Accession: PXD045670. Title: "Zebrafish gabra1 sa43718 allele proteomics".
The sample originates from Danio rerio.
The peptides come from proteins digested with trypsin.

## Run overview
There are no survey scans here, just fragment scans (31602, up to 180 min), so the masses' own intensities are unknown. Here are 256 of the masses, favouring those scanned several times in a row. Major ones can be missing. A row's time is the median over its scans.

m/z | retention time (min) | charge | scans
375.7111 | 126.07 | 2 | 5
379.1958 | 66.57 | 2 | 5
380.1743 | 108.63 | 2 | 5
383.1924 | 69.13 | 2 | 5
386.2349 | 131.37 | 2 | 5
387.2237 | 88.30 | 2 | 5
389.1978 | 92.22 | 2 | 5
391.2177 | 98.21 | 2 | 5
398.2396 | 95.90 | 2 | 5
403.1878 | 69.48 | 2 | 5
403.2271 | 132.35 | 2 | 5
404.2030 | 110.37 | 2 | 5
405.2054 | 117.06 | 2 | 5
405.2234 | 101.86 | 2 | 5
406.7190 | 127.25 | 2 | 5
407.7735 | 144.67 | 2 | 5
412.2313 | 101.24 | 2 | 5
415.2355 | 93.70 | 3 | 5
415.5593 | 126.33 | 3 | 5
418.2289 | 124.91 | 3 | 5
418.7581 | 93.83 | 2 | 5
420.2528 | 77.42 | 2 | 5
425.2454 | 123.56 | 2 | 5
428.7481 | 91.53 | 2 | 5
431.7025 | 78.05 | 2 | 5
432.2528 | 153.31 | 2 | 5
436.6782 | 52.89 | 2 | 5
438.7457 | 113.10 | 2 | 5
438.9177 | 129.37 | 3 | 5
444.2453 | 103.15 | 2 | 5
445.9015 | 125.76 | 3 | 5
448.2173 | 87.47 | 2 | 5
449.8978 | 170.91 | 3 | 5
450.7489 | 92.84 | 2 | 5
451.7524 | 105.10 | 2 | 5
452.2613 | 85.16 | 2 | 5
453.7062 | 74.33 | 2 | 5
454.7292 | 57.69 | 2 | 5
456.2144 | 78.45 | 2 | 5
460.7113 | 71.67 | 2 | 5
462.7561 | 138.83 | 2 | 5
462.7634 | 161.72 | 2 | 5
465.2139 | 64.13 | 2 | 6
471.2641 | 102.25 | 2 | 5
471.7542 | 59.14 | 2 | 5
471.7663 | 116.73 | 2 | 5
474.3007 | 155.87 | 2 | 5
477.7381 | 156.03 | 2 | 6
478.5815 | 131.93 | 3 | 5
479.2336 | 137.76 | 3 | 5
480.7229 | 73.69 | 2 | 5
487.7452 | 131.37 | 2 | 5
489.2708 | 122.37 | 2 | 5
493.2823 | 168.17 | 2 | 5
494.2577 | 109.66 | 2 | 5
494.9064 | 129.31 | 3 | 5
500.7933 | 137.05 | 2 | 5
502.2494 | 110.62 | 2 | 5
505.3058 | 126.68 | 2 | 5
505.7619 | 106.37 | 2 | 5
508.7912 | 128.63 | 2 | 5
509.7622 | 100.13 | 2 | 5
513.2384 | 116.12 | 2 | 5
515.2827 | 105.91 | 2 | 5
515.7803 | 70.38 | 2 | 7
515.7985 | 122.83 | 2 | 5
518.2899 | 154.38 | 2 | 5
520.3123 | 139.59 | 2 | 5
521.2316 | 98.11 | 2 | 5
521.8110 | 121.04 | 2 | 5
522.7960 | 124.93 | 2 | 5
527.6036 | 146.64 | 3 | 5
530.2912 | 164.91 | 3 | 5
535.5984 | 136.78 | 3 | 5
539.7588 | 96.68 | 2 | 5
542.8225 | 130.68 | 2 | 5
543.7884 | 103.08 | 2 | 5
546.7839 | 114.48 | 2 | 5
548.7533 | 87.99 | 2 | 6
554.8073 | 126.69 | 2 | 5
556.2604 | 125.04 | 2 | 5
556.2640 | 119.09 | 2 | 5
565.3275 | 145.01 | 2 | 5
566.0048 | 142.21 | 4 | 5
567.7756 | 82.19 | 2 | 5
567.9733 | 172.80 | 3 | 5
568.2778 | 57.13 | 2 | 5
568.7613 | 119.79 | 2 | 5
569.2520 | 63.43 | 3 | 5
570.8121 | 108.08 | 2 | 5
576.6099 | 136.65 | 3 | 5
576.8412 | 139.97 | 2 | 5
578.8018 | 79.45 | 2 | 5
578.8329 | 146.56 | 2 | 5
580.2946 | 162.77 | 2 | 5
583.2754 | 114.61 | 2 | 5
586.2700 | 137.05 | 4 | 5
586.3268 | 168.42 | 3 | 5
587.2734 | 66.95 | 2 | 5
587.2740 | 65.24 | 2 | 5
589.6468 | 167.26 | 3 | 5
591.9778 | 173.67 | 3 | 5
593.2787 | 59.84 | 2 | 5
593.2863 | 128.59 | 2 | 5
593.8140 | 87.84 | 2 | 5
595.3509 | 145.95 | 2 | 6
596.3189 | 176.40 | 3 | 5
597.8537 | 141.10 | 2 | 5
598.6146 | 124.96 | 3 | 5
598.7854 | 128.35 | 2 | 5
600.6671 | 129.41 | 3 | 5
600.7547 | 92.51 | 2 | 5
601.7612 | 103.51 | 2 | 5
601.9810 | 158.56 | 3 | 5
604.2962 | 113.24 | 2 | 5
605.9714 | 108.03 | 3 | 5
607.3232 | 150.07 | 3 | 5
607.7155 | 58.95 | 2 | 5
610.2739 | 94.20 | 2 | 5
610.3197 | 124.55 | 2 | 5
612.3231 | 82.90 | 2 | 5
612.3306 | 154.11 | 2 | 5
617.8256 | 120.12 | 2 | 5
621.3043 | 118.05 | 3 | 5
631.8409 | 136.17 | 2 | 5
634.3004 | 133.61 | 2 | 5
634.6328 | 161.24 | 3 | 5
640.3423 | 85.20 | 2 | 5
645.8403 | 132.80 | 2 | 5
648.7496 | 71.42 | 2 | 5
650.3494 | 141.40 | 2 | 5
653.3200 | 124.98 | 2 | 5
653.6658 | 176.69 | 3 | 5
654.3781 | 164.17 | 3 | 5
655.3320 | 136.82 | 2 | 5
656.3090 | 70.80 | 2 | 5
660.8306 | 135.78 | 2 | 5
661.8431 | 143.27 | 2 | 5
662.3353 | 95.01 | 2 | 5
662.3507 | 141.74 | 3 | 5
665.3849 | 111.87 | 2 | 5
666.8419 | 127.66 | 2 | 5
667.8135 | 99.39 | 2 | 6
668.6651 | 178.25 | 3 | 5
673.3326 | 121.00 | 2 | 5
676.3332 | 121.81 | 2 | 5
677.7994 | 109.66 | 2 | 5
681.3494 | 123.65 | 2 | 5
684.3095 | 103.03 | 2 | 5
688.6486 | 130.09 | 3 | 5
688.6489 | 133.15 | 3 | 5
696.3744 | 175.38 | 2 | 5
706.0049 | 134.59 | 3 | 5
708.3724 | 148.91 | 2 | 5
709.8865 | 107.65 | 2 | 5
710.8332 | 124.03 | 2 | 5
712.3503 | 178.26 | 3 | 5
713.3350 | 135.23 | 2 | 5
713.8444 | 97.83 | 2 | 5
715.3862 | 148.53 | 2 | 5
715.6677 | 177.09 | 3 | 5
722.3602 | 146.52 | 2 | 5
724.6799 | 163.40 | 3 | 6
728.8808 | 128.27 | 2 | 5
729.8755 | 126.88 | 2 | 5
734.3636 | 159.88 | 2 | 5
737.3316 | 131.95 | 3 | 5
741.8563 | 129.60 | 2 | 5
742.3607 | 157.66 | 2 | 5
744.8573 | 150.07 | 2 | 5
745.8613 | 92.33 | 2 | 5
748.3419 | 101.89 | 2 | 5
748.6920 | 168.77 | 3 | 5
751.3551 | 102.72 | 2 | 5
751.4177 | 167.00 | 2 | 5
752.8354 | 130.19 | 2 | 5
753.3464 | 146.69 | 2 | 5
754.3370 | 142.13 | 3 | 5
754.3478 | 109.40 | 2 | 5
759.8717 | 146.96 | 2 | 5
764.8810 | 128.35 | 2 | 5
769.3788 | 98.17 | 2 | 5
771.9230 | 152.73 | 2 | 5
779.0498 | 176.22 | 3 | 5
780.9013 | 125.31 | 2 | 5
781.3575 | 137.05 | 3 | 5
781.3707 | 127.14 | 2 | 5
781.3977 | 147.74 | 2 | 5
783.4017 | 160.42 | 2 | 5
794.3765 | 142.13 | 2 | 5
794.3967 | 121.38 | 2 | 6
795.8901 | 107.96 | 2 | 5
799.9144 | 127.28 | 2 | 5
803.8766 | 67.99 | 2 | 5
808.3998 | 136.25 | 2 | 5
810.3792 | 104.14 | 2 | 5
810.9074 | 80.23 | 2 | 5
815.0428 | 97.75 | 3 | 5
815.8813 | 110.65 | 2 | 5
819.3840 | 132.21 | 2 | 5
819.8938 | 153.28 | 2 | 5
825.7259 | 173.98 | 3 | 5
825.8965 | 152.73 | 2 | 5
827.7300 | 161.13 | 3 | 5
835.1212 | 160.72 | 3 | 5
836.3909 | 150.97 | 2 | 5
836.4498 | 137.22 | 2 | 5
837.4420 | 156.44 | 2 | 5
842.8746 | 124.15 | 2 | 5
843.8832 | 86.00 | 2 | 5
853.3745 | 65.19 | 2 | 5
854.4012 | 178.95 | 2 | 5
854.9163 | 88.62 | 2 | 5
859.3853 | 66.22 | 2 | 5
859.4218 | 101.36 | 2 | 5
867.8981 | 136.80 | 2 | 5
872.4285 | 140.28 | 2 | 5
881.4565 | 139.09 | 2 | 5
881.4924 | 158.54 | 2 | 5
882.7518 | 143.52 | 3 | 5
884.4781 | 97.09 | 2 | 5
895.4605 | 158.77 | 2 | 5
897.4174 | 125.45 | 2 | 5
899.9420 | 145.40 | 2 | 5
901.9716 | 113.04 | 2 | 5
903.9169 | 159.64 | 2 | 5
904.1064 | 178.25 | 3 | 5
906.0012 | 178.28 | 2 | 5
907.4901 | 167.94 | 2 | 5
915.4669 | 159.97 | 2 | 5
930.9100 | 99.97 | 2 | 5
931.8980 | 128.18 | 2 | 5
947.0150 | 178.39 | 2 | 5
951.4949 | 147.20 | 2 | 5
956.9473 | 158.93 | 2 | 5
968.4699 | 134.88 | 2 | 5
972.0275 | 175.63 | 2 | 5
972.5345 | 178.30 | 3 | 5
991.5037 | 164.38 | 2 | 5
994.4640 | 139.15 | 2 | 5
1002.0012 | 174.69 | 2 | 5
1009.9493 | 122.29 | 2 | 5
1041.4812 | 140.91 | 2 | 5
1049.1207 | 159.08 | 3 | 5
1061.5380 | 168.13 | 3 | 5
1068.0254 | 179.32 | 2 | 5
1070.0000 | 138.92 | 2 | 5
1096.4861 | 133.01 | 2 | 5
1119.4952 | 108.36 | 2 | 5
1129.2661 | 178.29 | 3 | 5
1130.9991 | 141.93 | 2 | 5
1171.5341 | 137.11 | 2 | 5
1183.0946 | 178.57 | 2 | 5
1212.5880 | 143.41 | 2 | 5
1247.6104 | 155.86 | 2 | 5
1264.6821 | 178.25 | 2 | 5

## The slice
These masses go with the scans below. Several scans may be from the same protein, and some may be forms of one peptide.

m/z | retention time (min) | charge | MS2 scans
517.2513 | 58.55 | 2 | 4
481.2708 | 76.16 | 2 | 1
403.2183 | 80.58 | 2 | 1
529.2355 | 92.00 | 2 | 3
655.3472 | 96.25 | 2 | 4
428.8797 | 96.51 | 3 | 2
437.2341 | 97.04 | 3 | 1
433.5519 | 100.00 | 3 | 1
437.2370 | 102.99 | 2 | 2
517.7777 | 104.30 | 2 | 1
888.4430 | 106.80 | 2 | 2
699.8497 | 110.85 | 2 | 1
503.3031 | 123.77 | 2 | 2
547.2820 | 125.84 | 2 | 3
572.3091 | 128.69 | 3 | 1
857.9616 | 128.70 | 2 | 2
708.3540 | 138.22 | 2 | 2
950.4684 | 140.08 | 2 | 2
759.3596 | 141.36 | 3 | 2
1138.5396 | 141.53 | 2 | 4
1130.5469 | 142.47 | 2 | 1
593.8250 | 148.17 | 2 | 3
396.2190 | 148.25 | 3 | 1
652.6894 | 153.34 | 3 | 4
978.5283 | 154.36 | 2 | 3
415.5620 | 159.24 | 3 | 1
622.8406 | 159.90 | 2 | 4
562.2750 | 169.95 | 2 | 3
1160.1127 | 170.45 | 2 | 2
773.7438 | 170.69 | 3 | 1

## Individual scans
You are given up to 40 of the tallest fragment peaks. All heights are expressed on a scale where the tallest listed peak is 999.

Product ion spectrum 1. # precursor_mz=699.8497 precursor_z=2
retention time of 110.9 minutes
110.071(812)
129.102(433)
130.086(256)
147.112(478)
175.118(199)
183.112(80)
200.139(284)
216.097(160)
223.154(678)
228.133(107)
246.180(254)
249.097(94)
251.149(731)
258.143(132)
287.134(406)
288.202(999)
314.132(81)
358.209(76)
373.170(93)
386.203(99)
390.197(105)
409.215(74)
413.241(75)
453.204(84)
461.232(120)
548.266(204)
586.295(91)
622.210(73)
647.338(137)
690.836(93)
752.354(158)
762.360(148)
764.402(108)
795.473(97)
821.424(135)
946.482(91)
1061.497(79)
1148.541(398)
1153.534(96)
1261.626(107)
Candidate: HLSDAIDVSANEK (prob. 0.99)
Annotation:
110.07	imm(H)
129.10	y1-H2O
130.09	y1-NH3
147.11	y1
223.15	a2
251.15	b2
258.14	y2-H2O
373.17	y3-NH3
390.20	y3
453.20	b4
461.23	y4
548.27	y5
647.34	y6
690.84	precursor-H2O++
752.35	b7
762.36	y7
946.48	y9
1061.50	y10
1148.54	y11
1261.63	y12

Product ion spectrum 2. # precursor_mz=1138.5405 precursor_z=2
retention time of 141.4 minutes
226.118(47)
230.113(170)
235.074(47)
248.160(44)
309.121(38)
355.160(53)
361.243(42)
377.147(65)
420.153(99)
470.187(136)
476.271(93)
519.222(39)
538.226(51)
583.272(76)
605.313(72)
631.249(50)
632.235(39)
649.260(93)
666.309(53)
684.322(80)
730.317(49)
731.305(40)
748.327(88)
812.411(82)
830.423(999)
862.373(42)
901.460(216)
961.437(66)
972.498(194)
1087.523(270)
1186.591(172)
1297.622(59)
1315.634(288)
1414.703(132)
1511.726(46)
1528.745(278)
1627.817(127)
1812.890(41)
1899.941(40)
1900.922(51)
Candidate: TQM[Oxidation]SGQVNVEVDAAPQEDLTK (prob. 0.99)
Annotation:
226.12	internal PQ
230.11	b2
235.07	internal M[Oxidation]S
248.16	y2
355.16	internal PQE
361.24	y3
377.15	b3
420.15	internal QM[Oxidation]SG
470.19	internal PQED
476.27	y4
583.27	internal PQEDL
605.31	y5
631.25	b6-H2O
632.24	b6-NH3
649.26	b6
684.32	internal PQEDLT
730.32	b7-H2O
731.31	b7-NH3
748.33	b7
812.41	y7-H2O
830.42	y7
862.37	b8
901.46	y8
961.44	b9
972.50	y9
1087.52	y10
1186.59	y11
1297.62	y12-H2O
1315.63	y12
1414.70	y13
1511.73	y14-NH3
1528.75	y14
1627.82	y15
1812.89	y17
1899.94	y18

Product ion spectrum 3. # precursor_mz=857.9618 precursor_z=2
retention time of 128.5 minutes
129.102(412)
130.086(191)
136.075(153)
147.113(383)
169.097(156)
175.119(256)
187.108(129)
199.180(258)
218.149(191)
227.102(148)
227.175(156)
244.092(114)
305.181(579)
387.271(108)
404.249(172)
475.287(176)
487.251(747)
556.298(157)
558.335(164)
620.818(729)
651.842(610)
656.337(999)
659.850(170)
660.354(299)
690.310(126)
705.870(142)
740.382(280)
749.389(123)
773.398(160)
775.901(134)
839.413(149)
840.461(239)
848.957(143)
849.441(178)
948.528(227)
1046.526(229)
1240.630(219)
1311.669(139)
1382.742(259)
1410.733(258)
Candidate: ILADIREHYEAVSAK (prob. 0.50); or IIADIREHYEAVSAK (prob. 0.50)
These differ only by I and L, which have the same mass.
Annotation, assuming the first:
129.10	y1-H2O
130.09	y1-NH3
136.08	imm(Y)
147.11	y1
169.10	internal VS-H2O
187.11	internal VS
199.18	a2
218.15	y2
227.18	b2
305.18	y3
404.25	y4
475.29	y5
556.30	b9++
620.82	b10++
651.84	y11++
656.34	b11++
705.87	b12++
740.38	b13-H2O++
749.39	b13++
775.90	b14-H2O++
848.96	precursor-H2O++
849.44	precursor-NH3++
948.53	b8
1240.63	b10
1311.67	b11
1382.74	a12
1410.73	b12

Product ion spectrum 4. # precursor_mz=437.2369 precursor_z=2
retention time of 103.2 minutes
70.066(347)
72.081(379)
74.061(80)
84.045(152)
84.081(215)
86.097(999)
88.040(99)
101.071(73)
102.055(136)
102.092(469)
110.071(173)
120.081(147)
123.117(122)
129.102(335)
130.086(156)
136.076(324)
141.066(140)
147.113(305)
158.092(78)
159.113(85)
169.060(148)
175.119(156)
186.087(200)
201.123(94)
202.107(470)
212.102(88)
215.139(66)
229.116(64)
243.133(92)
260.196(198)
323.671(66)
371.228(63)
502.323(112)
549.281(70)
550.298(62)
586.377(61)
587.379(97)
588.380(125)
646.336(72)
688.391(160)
Candidate: ANADLELK (prob. 0.99)
Annotation:
84.05	imm(E-H2O)
84.08	imm(K-NH3)
86.10	imm(L/I)
88.04	imm(D)
102.06	imm(E)
129.10	y1-H2O
130.09	y1-NH3
147.11	y1
158.09	a2
169.06	b2-NH3
186.09	b2
260.20	y2
371.23	y3-H2O
502.32	y4
688.39	y6

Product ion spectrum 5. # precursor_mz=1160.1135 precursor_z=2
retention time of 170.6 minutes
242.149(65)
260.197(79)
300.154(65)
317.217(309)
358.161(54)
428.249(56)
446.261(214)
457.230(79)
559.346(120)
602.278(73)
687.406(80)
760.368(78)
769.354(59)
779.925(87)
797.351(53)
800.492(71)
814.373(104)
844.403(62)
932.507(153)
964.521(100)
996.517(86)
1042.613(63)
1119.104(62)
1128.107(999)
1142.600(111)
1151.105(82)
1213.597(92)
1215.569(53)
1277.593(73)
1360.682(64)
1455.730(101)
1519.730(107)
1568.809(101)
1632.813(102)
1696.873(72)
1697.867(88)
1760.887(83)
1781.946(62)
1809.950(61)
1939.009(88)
Candidate: VLDELTM[Oxidation]TRSDLELQIEGLK (prob. 0.90)
Annotation:
260.20	y2
300.15	internal IEG
317.22	y3
358.16	internal LDE
428.25	y4-H2O
446.26	y4
457.23	b4
559.35	y5
687.41	y6
760.37	b13++
800.49	y7
964.52	y17-CH4SO++
996.52	y17++
1042.61	y9
1128.11	precursor-CH4SO++
1151.11	precursor-H2O++
1277.59	b11
1455.73	b13-CH4SO
1519.73	b13
1568.81	b14-CH4SO
1632.81	b14
1696.87	b15-CH4SO
1697.87	b15-CH4SO M+1
1760.89	b15
1809.95	b16-CH4SO
1939.01	b17-CH4SO

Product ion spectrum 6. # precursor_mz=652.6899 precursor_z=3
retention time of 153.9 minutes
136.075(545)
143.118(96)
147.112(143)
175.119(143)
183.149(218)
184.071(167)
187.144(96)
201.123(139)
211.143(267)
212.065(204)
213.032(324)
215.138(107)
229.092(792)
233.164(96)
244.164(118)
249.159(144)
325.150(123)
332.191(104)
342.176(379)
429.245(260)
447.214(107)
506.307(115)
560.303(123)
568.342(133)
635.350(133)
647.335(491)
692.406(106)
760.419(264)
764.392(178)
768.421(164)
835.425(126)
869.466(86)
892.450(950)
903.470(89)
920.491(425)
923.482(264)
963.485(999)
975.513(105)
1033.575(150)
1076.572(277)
Candidate: ILHATGVNGGIYLSIDNAK (prob. 0.99)
Annotation:
136.08	imm(Y)
147.11	y1
201.12	y2-NH3
332.19	y3
447.21	y4
560.30	y5
647.34	y6
692.41	b7
760.42	y7
903.47	b10-NH3
920.49	b10
923.48	y8
1033.58	b11
Likely also present: NNLAGAEELFAR, charge 2, m/z 652.83; its peaks: y1 175.12, b2 229.09, b3 342.18, y4 506.31, y5 635.35, y6 764.39, y7 835.43, y8 892.45, y9 963.49, y10 1076.57

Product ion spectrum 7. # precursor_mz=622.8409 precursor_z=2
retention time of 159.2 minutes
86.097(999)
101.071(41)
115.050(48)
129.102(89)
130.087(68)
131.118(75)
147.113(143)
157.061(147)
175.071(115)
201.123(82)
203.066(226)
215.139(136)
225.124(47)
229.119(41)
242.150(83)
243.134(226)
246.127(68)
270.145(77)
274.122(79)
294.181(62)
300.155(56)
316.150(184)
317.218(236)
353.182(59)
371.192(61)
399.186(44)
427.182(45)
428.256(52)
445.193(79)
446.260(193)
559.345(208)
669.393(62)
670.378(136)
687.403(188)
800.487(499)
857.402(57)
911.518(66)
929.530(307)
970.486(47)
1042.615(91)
Compared with scan 5, this peptide measures about 1074.55 Da lighter. Shared peaks include that scan's y3, y4, y5, y6, y7 and y9. Shifted by that mass: that scan's b13 to 445.19 (b4 here).
Candidate: SDLELQIEGLK (prob. 0.99)
Annotation:
86.10	imm(L/I)
101.07	imm(Q)
129.10	y1-H2O
130.09	y1-NH3
147.11	y1
175.07	a2
201.12	internal DL-CO
203.07	b2
215.14	internal LE-CO
225.12	internal LE-H2O
229.12	internal DL
242.15	internal LQ
243.13	internal LE
300.16	internal IEG
316.15	b3
317.22	y3
353.18	internal ELQ-H2O
371.19	internal ELQ
427.18	b4-H2O
445.19	b4
446.26	y4
559.35	y5
669.39	y6-H2O
670.38	y6-NH3
687.40	y6
800.49	y7
911.52	y8-H2O
929.53	y8
1042.62	y9

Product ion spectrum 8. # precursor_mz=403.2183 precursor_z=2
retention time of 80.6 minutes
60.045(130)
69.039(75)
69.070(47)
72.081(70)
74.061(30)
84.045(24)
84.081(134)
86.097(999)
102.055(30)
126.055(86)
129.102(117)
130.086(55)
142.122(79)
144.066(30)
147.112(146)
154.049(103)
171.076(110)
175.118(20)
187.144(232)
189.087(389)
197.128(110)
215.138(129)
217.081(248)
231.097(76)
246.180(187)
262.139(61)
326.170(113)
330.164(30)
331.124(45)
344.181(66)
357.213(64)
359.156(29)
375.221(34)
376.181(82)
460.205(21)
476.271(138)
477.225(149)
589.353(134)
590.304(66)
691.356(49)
Candidate: SEITEVK (prob. 0.98)
Annotation:
60.05	a1
72.08	imm(V)
74.06	imm(T)
84.05	imm(E-H2O)
84.08	imm(K-NH3)
86.10	imm(L/I)
102.06	imm(E)
129.10	y1-H2O
130.09	y1-NH3
147.11	y1
187.14	internal IT-CO
189.09	a2
197.13	internal IT-H2O
215.14	internal IT
217.08	b2
231.10	internal TE
246.18	y2
326.17	internal EIT-H2O
330.16	b3
344.18	internal EIT
357.21	y3-H2O
375.22	y3
476.27	y4
589.35	y5

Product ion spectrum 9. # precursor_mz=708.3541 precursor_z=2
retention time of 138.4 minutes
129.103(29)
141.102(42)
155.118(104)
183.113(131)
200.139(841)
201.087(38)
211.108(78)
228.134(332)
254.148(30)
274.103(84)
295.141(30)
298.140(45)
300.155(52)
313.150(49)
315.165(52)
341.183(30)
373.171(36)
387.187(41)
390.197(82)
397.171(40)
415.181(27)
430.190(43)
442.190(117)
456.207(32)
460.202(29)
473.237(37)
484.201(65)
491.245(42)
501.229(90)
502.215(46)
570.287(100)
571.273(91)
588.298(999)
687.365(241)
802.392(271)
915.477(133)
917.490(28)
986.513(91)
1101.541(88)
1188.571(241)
Candidate: NLSDAIDVPTNEK (prob. 0.99)
Annotation:
129.10	y1-H2O
200.14	a2
211.11	b2-NH3
228.13	b2
274.10	internal SDA
295.14	internal PTN-H2O
298.14	b3-NH3
300.16	internal DAI
313.15	internal PTN
315.17	b3
373.17	y3-NH3
387.19	internal LSDA
390.20	y3
415.18	internal DAID
430.19	b4
442.19	internal PTNE
473.24	y4-H2O
484.20	b5-NH3
491.25	y4
501.23	b5
570.29	y5-H2O
571.27	y5-NH3
588.30	y5
687.37	y6
802.39	y7
915.48	y8
986.51	y9
1101.54	y10
1188.57	y11

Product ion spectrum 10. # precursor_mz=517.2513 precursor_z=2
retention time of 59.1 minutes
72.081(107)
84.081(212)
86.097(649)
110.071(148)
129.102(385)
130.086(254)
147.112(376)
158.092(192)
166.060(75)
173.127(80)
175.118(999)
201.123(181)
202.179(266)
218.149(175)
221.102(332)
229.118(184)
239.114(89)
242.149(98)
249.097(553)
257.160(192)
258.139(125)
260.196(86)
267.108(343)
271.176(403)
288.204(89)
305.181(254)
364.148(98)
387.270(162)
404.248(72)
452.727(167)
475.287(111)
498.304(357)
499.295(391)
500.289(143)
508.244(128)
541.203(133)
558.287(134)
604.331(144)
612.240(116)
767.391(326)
Candidate: EHYEAVSAK (prob. 0.99)
Annotation:
72.08	imm(V)
84.08	imm(K-NH3)
110.07	imm(H)
129.10	y1-H2O
130.09	y1-NH3
147.11	y1
201.12	y2-NH3
218.15	y2
239.11	a2
249.10	b2-H2O
267.11	b2
305.18	y3
364.15	internal YEA
404.25	y4
452.73	y8++
475.29	y5
508.24	precursor-H2O++
541.20	b4-H2O
604.33	y6
612.24	b5-H2O
767.39	y7

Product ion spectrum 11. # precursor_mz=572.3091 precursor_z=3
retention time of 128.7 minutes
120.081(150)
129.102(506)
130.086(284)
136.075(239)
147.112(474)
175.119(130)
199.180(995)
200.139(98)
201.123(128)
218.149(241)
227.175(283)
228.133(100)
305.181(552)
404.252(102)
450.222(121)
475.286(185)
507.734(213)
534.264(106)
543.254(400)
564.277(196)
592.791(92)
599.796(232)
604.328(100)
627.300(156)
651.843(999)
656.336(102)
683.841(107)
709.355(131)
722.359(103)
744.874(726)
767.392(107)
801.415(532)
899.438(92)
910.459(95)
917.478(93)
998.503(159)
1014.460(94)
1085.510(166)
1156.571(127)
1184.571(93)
Candidate: ILADIREHYEAVSAK (prob. 0.50); or IIADIREHYEAVSAK (prob. 0.50)
These differ only by I and L, which have the same mass.
Annotation, assuming the first:
129.10	y1-H2O
130.09	y1-NH3
136.08	imm(Y)
147.11	y1
199.18	a2
200.14	y2-H2O
201.12	y2-NH3
218.15	y2
227.18	b2
305.18	y3
404.25	y4
475.29	y5
604.33	y6
651.84	y11++
656.34	b11++
709.36	y12++
744.87	y13++
767.39	y7
801.42	y14++

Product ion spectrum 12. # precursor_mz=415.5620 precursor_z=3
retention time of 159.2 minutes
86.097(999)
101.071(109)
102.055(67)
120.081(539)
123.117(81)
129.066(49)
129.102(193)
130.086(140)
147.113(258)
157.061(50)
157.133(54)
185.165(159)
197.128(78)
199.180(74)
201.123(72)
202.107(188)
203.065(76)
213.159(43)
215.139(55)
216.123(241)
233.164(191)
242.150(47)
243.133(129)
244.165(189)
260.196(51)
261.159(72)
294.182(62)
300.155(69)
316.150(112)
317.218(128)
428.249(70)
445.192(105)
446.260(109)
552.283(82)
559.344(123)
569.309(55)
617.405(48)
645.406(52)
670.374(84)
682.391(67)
The same neutral mass as scan 7, at another charge and at about the same time. Shared peaks include scan 7's b2, b3, b4, y1, y3, y4 and y5.
Candidate: SDLELQIEGLK (prob. 0.99)
Annotation:
86.10	imm(L/I)
101.07	imm(Q)
102.06	imm(E)
129.10	y1-H2O
130.09	y1-NH3
147.11	y1
203.07	b2
215.14	internal LE-CO
242.15	internal LQ
243.13	internal LE
260.20	y2
300.16	internal IEG
316.15	b3
317.22	y3
428.25	y4-H2O
445.19	b4
446.26	y4
559.34	y5
670.37	y6-NH3

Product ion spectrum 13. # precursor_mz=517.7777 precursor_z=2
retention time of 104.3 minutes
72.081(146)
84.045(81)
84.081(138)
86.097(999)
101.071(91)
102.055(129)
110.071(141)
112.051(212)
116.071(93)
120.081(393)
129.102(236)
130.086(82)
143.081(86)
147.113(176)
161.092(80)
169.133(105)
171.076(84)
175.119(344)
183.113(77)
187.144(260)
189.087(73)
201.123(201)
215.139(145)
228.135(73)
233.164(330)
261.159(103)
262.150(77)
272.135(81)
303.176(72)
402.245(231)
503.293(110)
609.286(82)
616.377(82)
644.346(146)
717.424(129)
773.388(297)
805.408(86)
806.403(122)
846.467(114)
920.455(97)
Candidate: STETLQISR (prob. 0.99)
Annotation:
84.05	imm(E-H2O)
86.10	imm(L/I)
101.07	imm(Q)
102.06	imm(E)
161.09	a2
171.08	b2-H2O
175.12	y1
189.09	b2
262.15	y2
503.29	y4
616.38	y5
717.42	y6
846.47	y7

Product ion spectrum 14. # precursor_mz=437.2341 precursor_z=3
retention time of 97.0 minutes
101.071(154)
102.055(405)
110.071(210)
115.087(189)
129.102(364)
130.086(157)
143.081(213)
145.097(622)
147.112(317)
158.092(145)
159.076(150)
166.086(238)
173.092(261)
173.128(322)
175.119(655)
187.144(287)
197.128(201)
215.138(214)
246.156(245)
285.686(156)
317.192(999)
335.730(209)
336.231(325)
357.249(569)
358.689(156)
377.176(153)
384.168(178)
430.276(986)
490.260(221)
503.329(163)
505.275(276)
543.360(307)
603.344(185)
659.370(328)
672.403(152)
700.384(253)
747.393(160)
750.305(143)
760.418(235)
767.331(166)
Candidate: KNHEEELLAAR (prob. 0.99)
Annotation:
102.06	imm(E)
110.07	imm(H)
158.09	y1-NH3
175.12	y1
246.16	y2
317.19	y3
384.17	b6++
430.28	y4
543.36	y5
672.40	y6
750.31	b6-NH3
767.33	b6

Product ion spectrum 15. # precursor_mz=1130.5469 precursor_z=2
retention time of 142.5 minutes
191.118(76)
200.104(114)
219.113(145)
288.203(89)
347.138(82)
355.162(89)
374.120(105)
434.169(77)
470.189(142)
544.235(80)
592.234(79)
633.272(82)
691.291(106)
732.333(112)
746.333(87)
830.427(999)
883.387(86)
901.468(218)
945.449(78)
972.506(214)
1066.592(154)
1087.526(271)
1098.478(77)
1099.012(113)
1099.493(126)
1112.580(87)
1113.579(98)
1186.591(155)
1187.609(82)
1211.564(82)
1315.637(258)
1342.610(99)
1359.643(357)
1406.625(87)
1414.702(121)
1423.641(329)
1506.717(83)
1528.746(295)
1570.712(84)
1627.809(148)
Candidate: AQM[Oxidation]TGQVNVEVDAAPQEDLTK (prob. 0.98)
Annotation:
200.10	b2
347.14	b3
355.16	internal PQE
434.17	internal QM[Oxidation]TG
470.19	internal PQED
633.27	b6
732.33	b7
830.43	y7
901.47	y8
945.45	b9
972.51	y9
1087.53	y10
1186.59	y11
1315.64	y12
1342.61	b13-NH3
1359.64	b13
1414.70	y13
1528.75	y14
1627.81	y15
Likely also present: FAVDEEFPDLSQHNNHM[Oxidation]SK, charge 2, m/z 1131.00; its peaks: b2 219.11, b6 691.29, y7 883.39, y9 1098.48, y10 1211.56, y12 1423.64, y13 1570.71

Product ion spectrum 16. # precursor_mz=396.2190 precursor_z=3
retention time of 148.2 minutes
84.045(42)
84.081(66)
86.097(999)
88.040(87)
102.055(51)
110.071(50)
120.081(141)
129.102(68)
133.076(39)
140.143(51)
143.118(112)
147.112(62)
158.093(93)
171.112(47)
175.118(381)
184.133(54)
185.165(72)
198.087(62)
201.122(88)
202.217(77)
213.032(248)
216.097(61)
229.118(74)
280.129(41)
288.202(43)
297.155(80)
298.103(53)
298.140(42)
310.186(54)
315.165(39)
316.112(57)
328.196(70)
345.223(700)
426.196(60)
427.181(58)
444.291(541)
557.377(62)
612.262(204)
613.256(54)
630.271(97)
Candidate: QSVEADIVGLR (prob. 0.99)
Annotation:
84.05	imm(E-H2O)
86.10	imm(L/I)
88.04	imm(D)
102.06	imm(E)
143.12	internal GL-CO
158.09	y1-NH3
171.11	internal GL
175.12	y1
198.09	b2-H2O
201.12	internal VE-CO
216.10	b2
229.12	internal VE
288.20	y2
297.16	b3-H2O
298.10	internal EAD-H2O
298.14	b3-NH3
315.17	b3
316.11	internal EAD
328.20	y3-NH3
345.22	y3
426.20	b4-H2O
427.18	b4-NH3
444.29	y4
557.38	y5
612.26	b6-H2O
630.27	b6

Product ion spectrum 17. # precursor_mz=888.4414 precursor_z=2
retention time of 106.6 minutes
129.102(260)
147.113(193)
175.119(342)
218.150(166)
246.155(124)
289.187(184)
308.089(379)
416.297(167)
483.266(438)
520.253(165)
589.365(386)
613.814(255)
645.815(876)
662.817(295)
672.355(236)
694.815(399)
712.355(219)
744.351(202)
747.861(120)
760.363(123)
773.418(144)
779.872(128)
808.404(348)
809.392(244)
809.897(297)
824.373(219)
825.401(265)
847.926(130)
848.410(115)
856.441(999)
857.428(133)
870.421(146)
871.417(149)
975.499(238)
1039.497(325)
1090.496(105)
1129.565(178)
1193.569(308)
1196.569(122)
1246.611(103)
Candidate: VM[Oxidation]ADIREHYEQVAAK (prob. 0.90)
Annotation:
129.10	y1-H2O
147.11	y1
218.15	y2
289.19	y3
672.36	y11++
694.82	b11++
744.35	b12++
779.87	b13++
856.44	precursor-CH4SO++
1196.57	b10-CH4SO

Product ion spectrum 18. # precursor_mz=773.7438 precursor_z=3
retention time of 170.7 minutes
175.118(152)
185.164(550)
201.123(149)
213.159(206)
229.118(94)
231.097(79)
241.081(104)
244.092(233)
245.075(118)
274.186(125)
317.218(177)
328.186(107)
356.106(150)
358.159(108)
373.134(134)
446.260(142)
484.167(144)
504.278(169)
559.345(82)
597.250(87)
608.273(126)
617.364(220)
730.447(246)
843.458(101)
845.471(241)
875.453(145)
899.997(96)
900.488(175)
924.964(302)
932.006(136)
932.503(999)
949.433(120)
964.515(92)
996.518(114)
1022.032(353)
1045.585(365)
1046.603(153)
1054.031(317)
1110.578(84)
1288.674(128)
The same neutral mass as scan 5, in a different charge state and at about the same time. Recurring here: that scan's y3, y4, y5 and y17++.
Candidate: VLDELTM[Oxidation]TRSDLELQIEGLK (prob. 0.90)
Annotation:
185.16	a2
213.16	b2
317.22	y3
328.19	b3
358.16	internal LDE
446.26	y4
559.35	y5
843.46	y15-CH4SO++
875.45	y15++
964.52	y17-CH4SO++
996.52	y17++
1022.03	y18-CH4SO++
1054.03	y18++
1110.58	y19++

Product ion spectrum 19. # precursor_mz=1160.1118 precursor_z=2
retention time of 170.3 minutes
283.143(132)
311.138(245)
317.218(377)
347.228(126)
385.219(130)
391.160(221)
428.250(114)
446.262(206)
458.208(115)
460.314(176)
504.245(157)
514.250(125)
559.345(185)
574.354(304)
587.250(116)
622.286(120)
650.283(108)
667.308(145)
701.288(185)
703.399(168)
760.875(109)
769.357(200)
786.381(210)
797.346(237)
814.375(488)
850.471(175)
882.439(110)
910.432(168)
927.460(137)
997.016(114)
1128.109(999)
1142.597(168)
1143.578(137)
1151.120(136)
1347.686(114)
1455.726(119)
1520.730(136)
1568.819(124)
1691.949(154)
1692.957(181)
Same neutral mass as scan 18, at another charge and at about the same time. Recurring here: scan 18's y3, y4 and y5.
Candidate: VLDELTM[Oxidation]TRSDLELQIEGLK (prob. 0.60); or none of these (prob. 0.40)
Annotation:
317.22	y3
428.25	y4-H2O
446.26	y4
559.35	y5
1128.11	precursor-CH4SO++
1151.12	precursor-H2O++
1455.73	b13-CH4SO
1568.82	b14-CH4SO

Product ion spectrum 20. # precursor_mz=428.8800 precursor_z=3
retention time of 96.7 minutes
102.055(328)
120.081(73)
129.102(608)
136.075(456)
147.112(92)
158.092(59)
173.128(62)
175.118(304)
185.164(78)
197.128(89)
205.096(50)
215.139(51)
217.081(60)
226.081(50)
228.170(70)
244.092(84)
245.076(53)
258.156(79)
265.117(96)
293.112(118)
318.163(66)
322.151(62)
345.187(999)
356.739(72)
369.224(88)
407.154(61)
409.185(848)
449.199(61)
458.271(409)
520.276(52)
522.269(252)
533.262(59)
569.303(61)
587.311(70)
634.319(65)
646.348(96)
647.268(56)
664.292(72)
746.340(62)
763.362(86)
Candidate: VKYENELSM[Oxidation]R (prob. 0.98)
Annotation:
102.06	imm(E)
136.08	imm(Y)
158.09	y1-NH3
175.12	y1
205.10	y3++
228.17	b2
258.16	y2-CH4SO
322.15	y2
345.19	y3-CH4SO
407.15	internal YEN
409.19	y3
458.27	y4-CH4SO
520.28	b4
522.27	y4
587.31	y5-CH4SO
634.32	b5
746.34	b6-NH3
763.36	b6

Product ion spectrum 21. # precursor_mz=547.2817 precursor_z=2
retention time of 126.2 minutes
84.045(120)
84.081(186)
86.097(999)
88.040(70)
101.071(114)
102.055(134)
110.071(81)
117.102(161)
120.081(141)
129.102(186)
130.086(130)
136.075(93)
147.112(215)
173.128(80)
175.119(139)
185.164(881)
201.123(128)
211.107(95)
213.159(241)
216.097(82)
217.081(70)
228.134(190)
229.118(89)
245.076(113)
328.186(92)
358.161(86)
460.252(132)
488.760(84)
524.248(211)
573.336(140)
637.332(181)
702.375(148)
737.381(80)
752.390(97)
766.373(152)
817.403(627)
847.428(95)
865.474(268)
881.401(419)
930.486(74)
Candidate: VLDELTM[Oxidation]TR (prob. 0.99)
Annotation:
84.05	imm(E-H2O)
86.10	imm(L/I)
88.04	imm(D)
102.06	imm(E)
175.12	y1
185.16	a2
201.12	internal LD-CO
213.16	b2
217.08	internal DE-CO
229.12	internal LD
245.08	internal DE
328.19	b3
358.16	internal LDE
460.25	y4-CH4SO
524.25	y4
573.34	y5-CH4SO
637.33	y5
702.38	y6-CH4SO
766.37	y6
817.40	y7-CH4SO
881.40	y7
930.49	y8-CH4SO

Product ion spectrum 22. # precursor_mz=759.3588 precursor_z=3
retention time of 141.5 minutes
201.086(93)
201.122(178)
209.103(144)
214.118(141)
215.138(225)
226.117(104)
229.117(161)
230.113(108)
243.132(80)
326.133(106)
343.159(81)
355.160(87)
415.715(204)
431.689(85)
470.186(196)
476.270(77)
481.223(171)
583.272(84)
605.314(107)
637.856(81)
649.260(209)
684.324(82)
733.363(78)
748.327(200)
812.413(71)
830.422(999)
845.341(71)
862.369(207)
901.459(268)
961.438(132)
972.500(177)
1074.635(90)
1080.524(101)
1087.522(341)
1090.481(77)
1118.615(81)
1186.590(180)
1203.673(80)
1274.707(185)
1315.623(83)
Same neutral mass as scan 2, in a different charge state and at about the same time. The peaks in common include scan 2's y4, y5, y7, y8, y9, y10, y11 and y12.
Candidate: TQM[Oxidation]SGQVNVEVDAAPQEDLTK (prob. 0.99)
Annotation:
201.12	internal VE-CO
214.12	internal VN
215.14	internal LT
226.12	internal PQ
229.12	internal VE
230.11	b2
343.16	internal NVE
355.16	internal PQE
415.72	y7++
470.19	internal PQED
476.27	y4
583.27	internal PQEDL
605.31	y5
649.26	b6
684.32	b7-CH4SO
733.36	y6
748.33	b7
812.41	y7-H2O
830.42	y7
845.34	b8-NH3
862.37	b8
901.46	y8
961.44	b9
972.50	y9
1087.52	y10
1090.48	b10
1186.59	y11
1315.62	y12

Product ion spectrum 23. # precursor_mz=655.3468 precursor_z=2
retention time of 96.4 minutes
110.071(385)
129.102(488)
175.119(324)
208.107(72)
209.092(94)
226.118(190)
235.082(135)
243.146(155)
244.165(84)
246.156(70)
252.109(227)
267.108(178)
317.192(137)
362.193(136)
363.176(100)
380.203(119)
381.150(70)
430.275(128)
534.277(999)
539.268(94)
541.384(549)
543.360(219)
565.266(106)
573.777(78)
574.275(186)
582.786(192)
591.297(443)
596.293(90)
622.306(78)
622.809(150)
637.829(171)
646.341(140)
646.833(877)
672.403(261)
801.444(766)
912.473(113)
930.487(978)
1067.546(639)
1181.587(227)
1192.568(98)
The same neutral mass as scan 14, in a different charge state. The peaks in common include scan 14's y1, y2, y3, y4, y5 and y6.
Candidate: KNHEEELLAAR (prob. 0.99)
Annotation:
110.07	imm(H)
175.12	y1
226.12	b2-NH3
243.15	b2
246.16	y2
252.11	internal NH
267.11	internal HE
317.19	y3
362.19	b3-H2O
363.18	b3-NH3
380.20	b3
381.15	internal NHE
430.28	y4
534.28	y9++
543.36	y5
582.79	y10-NH3++
591.30	y10++
646.34	precursor-H2O++
646.83	precursor-NH3++
672.40	y6
801.44	y7
912.47	y8-H2O
930.49	y8
1067.55	y9
1181.59	y10

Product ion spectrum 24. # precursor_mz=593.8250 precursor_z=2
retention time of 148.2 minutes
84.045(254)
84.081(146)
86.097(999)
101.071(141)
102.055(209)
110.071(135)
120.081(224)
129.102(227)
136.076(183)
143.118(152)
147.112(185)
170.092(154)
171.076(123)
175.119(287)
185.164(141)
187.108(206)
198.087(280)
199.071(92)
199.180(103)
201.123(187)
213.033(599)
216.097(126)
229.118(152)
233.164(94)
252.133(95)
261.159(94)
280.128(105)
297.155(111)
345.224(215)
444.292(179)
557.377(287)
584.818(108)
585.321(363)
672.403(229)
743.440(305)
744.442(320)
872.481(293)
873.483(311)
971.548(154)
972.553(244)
The same neutral mass as scan 16, at another charge and at about the same time. Recurring here: scan 16's b2, y1, y3, y4 and y5.
Candidate: QSVEADIVGLR (prob. 0.99)
Annotation:
84.05	imm(E-H2O)
86.10	imm(L/I)
101.07	a1
102.06	imm(E)
175.12	y1
187.11	internal SV
198.09	b2-H2O
199.07	b2-NH3
201.12	internal VE-CO
216.10	b2
229.12	internal VE
297.16	b3-H2O
345.22	y3
444.29	y4
557.38	y5
584.82	precursor-H2O++
672.40	y6
743.44	y7
872.48	y8
873.48	y8 M+1
971.55	y9

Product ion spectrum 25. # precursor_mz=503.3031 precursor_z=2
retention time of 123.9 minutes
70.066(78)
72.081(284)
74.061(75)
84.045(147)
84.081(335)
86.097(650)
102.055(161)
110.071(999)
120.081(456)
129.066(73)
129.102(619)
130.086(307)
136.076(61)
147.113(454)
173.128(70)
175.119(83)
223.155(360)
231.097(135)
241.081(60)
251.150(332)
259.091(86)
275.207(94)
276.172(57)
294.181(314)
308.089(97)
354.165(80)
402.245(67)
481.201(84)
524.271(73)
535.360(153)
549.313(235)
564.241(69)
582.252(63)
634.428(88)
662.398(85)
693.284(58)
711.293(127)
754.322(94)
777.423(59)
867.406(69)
Candidate: EELVFLKK (prob. 0.99)
Annotation:
72.08	imm(V)
84.05	imm(E-H2O)
84.08	imm(K-NH3)
86.10	imm(L/I)
102.06	a1
120.08	imm(F)
129.10	y1-H2O
130.09	y1-NH3
147.11	y1
231.10	a2
241.08	b2-H2O
259.09	b2
275.21	y2
354.17	b3-H2O
535.36	y4
634.43	y5

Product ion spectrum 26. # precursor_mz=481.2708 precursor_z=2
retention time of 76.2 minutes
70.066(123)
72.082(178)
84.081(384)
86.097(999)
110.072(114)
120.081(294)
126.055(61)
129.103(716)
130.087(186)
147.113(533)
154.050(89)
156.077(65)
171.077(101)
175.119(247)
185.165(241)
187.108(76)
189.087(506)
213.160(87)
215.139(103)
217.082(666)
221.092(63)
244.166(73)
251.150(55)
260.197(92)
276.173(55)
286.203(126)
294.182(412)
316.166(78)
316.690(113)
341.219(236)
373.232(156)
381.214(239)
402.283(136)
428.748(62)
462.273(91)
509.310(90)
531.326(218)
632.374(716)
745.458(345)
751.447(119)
Compared with scan 8, this peptide measures about 156.11 Da heavier. Shared peaks include that scan's b2. Shifted by that mass: scan 8's y2 to 402.28 (y3 here), y3 to 531.33 (y4 here), y4 to 632.37 (y5 here), y5 to 745.46 (y6 here).
Candidate: SEITEVKR (prob. 0.99)
Annotation:
72.08	imm(V)
84.08	imm(K-NH3)
86.10	imm(L/I)
175.12	y1
189.09	a2
215.14	internal IT
217.08	b2
316.69	y5++
373.23	y6++
402.28	y3
428.75	y7-H2O++
531.33	y4
632.37	y5
745.46	y6

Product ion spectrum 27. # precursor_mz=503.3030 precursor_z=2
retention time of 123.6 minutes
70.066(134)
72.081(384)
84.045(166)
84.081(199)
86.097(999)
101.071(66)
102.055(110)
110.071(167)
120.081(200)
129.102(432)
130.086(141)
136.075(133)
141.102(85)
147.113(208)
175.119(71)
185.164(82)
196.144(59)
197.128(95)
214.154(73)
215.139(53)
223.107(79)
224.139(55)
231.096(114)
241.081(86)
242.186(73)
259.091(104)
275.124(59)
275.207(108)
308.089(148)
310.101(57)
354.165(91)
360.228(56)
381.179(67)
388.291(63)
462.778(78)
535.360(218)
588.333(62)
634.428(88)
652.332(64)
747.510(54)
Same precursor as scan 25 and at about the same time. Shared peaks include scan 25's b2, y1, y2, y4 and y5.
Candidate: EELVFLKK (prob. 0.99)
Annotation:
72.08	imm(V)
84.05	imm(E-H2O)
84.08	imm(K-NH3)
86.10	imm(L/I)
102.06	a1
120.08	imm(F)
129.10	y1-H2O
130.09	y1-NH3
147.11	y1
231.10	a2
241.08	b2-H2O
242.19	internal LK
259.09	b2
275.21	y2
354.17	b3-H2O
360.23	internal LVF
388.29	y3
535.36	y4
634.43	y5
747.51	y6

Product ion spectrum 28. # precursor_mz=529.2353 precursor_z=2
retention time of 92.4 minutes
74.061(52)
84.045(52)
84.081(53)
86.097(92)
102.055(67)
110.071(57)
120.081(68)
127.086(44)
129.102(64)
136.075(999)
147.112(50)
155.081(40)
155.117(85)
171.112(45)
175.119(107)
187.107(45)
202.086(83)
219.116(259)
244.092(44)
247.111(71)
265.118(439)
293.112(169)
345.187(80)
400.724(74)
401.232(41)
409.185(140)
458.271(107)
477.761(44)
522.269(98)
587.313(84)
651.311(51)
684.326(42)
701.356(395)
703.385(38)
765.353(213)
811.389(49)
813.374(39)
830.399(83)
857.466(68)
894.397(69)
Relative to scan 20, the neutral mass is about 227.16 Da lighter. Recurring here: that scan's y1, y3 and y4. Shifted by that mass: scan 20's b4 to 293.11 (b2 here).
Candidate: YENELSM[Oxidation]R (prob. 0.99)
Annotation:
84.05	imm(E-H2O)
86.10	imm(L/I)
102.06	imm(E)
136.08	imm(Y)
175.12	y1
244.09	internal EN
265.12	a2
293.11	b2
345.19	y3-CH4SO
409.19	y3
458.27	y4-CH4SO
522.27	y4
587.31	y5-CH4SO
651.31	y5
701.36	y6-CH4SO
765.35	y6
830.40	y7-CH4SO
894.40	y7

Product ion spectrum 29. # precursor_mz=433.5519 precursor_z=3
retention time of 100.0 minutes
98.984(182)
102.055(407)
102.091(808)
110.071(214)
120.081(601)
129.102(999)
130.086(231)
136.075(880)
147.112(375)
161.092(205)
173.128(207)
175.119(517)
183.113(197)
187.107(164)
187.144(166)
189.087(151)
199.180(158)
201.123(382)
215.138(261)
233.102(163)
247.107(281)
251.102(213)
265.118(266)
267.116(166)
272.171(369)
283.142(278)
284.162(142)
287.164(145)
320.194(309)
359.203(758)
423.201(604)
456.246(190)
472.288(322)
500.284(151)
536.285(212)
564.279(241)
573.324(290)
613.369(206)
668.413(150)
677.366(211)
Candidate: VKYENELTM[Oxidation]R (prob. 0.90)
Annotation:
102.06	imm(E)
136.08	imm(Y)
175.12	y1
359.20	y3-CH4SO
423.20	y3
472.29	y4-CH4SO
536.29	y4

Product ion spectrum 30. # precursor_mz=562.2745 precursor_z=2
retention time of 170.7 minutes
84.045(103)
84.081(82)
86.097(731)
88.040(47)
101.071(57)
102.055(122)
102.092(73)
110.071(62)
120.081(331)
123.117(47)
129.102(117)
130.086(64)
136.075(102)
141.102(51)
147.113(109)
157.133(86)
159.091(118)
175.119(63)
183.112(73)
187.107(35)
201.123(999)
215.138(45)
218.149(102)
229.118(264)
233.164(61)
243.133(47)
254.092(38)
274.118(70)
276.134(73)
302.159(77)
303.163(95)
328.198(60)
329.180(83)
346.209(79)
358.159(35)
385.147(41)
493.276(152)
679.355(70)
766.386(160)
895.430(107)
Candidate: DLESWFQAK (prob. 0.99)
Annotation:
84.05	imm(E-H2O)
84.08	imm(K-NH3)
86.10	imm(L/I)
88.04	a1
101.07	imm(Q)
102.06	imm(E)
120.08	imm(F)
129.10	y1-H2O
130.09	y1-NH3
147.11	y1
159.09	imm(W)
201.12	a2
215.14	internal LE-CO
218.15	y2
229.12	b2
243.13	internal LE
274.12	internal SW
276.13	internal FQ
328.20	y3-H2O
329.18	y3-NH3
346.21	y3
358.16	b3
493.28	y4
679.36	y5
766.39	y6
895.43	y7

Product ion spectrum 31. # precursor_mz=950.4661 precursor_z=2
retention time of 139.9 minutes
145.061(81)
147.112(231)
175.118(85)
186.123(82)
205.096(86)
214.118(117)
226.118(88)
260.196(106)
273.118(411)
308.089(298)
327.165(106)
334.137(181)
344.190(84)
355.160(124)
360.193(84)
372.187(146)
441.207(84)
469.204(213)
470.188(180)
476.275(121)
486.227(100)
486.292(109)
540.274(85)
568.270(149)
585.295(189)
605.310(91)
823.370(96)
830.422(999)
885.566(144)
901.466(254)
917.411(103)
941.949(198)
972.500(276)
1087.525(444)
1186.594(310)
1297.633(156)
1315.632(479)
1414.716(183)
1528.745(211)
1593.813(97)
Relative to scan 22, this peptide measures about 376.14 Da lighter. The peaks in common include that scan's y4, y5, y7, y8, y9, y10, y11 and y12. Shifted by that mass: that scan's b6 to 273.12 (b3 here), b7 to 372.19 (b4 here), b8 to 486.23 (b5 here), b9 to 585.30 (b6 here).
Candidate: SGQVNVEVDAAPQEDLTK (prob. 0.99)
Annotation:
145.06	b2
147.11	y1
186.12	internal VN-CO
214.12	internal VN
226.12	internal PQ
273.12	b3
344.19	a4
355.16	b4-NH3
372.19	b4
469.20	b5-NH3
470.19	internal PQED
476.28	y4
486.23	b5
568.27	b6-NH3
585.30	b6
605.31	y5
830.42	y7
901.47	y8
941.95	precursor-NH3++
972.50	y9
1087.53	y10
1186.59	y11
1297.63	y12-H2O
1315.63	y12
1414.72	y13
1528.75	y14

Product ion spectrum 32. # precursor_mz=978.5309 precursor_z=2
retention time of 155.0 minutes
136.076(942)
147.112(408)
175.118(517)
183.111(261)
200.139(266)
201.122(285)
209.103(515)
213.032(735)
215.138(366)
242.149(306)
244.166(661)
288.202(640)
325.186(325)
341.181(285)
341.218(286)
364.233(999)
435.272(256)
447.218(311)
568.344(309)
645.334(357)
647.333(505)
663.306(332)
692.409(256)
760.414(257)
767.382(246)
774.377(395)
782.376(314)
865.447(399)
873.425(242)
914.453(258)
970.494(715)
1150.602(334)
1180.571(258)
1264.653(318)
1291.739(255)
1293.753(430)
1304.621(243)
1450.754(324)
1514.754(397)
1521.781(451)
The same neutral mass as scan 6, in a different charge state. Shared peaks include scan 6's b7, y1, y4, y6 and y7.
Candidate: ILHATGVNGGIYLSIDNAK (prob. 0.99)
Annotation:
136.08	imm(Y)
147.11	y1
200.14	y2-H2O
201.12	y2-NH3
364.23	b3
435.27	b4
447.22	y4
647.33	y6
692.41	b7
760.41	y7
865.45	y17++
1150.60	y11
1264.65	y12
1521.78	y15

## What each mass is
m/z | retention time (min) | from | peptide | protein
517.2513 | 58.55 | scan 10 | EHYEAVSAK | cyt1
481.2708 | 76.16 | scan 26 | SEITEVKR | cyt1
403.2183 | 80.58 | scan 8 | SEITEVK | cyt1
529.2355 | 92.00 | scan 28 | YENELSM[Oxidation]R | cyt1
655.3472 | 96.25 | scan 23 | KNHEEELLAAR | cyt1
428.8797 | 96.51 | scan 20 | VKYENELSM[Oxidation]R | cyt1
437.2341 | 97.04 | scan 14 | KNHEEELLAAR | cyt1
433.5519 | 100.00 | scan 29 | VKYENELTM[Oxidation]R | a variant or close relative of cyt1
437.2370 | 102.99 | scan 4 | ANADLELK | cyt1
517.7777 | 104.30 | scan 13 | STETLQISR | a variant or close relative of cyt1
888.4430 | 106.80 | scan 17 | VM[Oxidation]ADIREHYEQVAAK | a variant or close relative of cyt1
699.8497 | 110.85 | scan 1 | HLSDAIDVSANEK | a variant or close relative of cyt1
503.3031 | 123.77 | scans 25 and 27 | EELVFLKK | a variant or close relative of cyt1
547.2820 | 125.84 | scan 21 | VLDELTM[Oxidation]TR | cyt1
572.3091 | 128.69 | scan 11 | ILADIREHYEAVSAK (I or L uncertain) | cyt1
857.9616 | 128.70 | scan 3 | ILADIREHYEAVSAK (I or L uncertain) | cyt1
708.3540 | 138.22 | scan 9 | NLSDAIDVPTNEK | cyt1
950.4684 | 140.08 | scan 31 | SGQVNVEVDAAPQEDLTK | cyt1
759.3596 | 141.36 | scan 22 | TQM[Oxidation]SGQVNVEVDAAPQEDLTK | cyt1
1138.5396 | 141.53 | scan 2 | TQM[Oxidation]SGQVNVEVDAAPQEDLTK | cyt1
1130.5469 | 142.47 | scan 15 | AQM[Oxidation]TGQVNVEVDAAPQEDLTK | a variant or close relative of cyt1
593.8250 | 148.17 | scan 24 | QSVEADIVGLR | cyt1
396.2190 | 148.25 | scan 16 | QSVEADIVGLR | cyt1
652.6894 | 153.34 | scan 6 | ILHATGVNGGIYLSIDNAK | cyt1
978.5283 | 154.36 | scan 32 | ILHATGVNGGIYLSIDNAK | cyt1
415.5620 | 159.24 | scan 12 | SDLELQIEGLK | cyt1
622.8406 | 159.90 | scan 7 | SDLELQIEGLK | cyt1
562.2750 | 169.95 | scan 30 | DLESWFQAK | cyt1
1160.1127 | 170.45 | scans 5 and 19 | VLDELTM[Oxidation]TRSDLELQIEGLK | cyt1
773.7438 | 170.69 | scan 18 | VLDELTM[Oxidation]TRSDLELQIEGLK | cyt1

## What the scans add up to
- Scans 1, 2, 3, 4, 5, 6, 7, 8, 9, 10, 11, 12, 13, 14, 15, 16, 17, 18, 20, 21, 22, 23, 24, 25, 26, 27, 28, 29, 30, 31 and 32: 23 peptides of Type I cytokeratin (cyt1, Q9PWD8) or of its close relatives. Scan 19 may belong here too.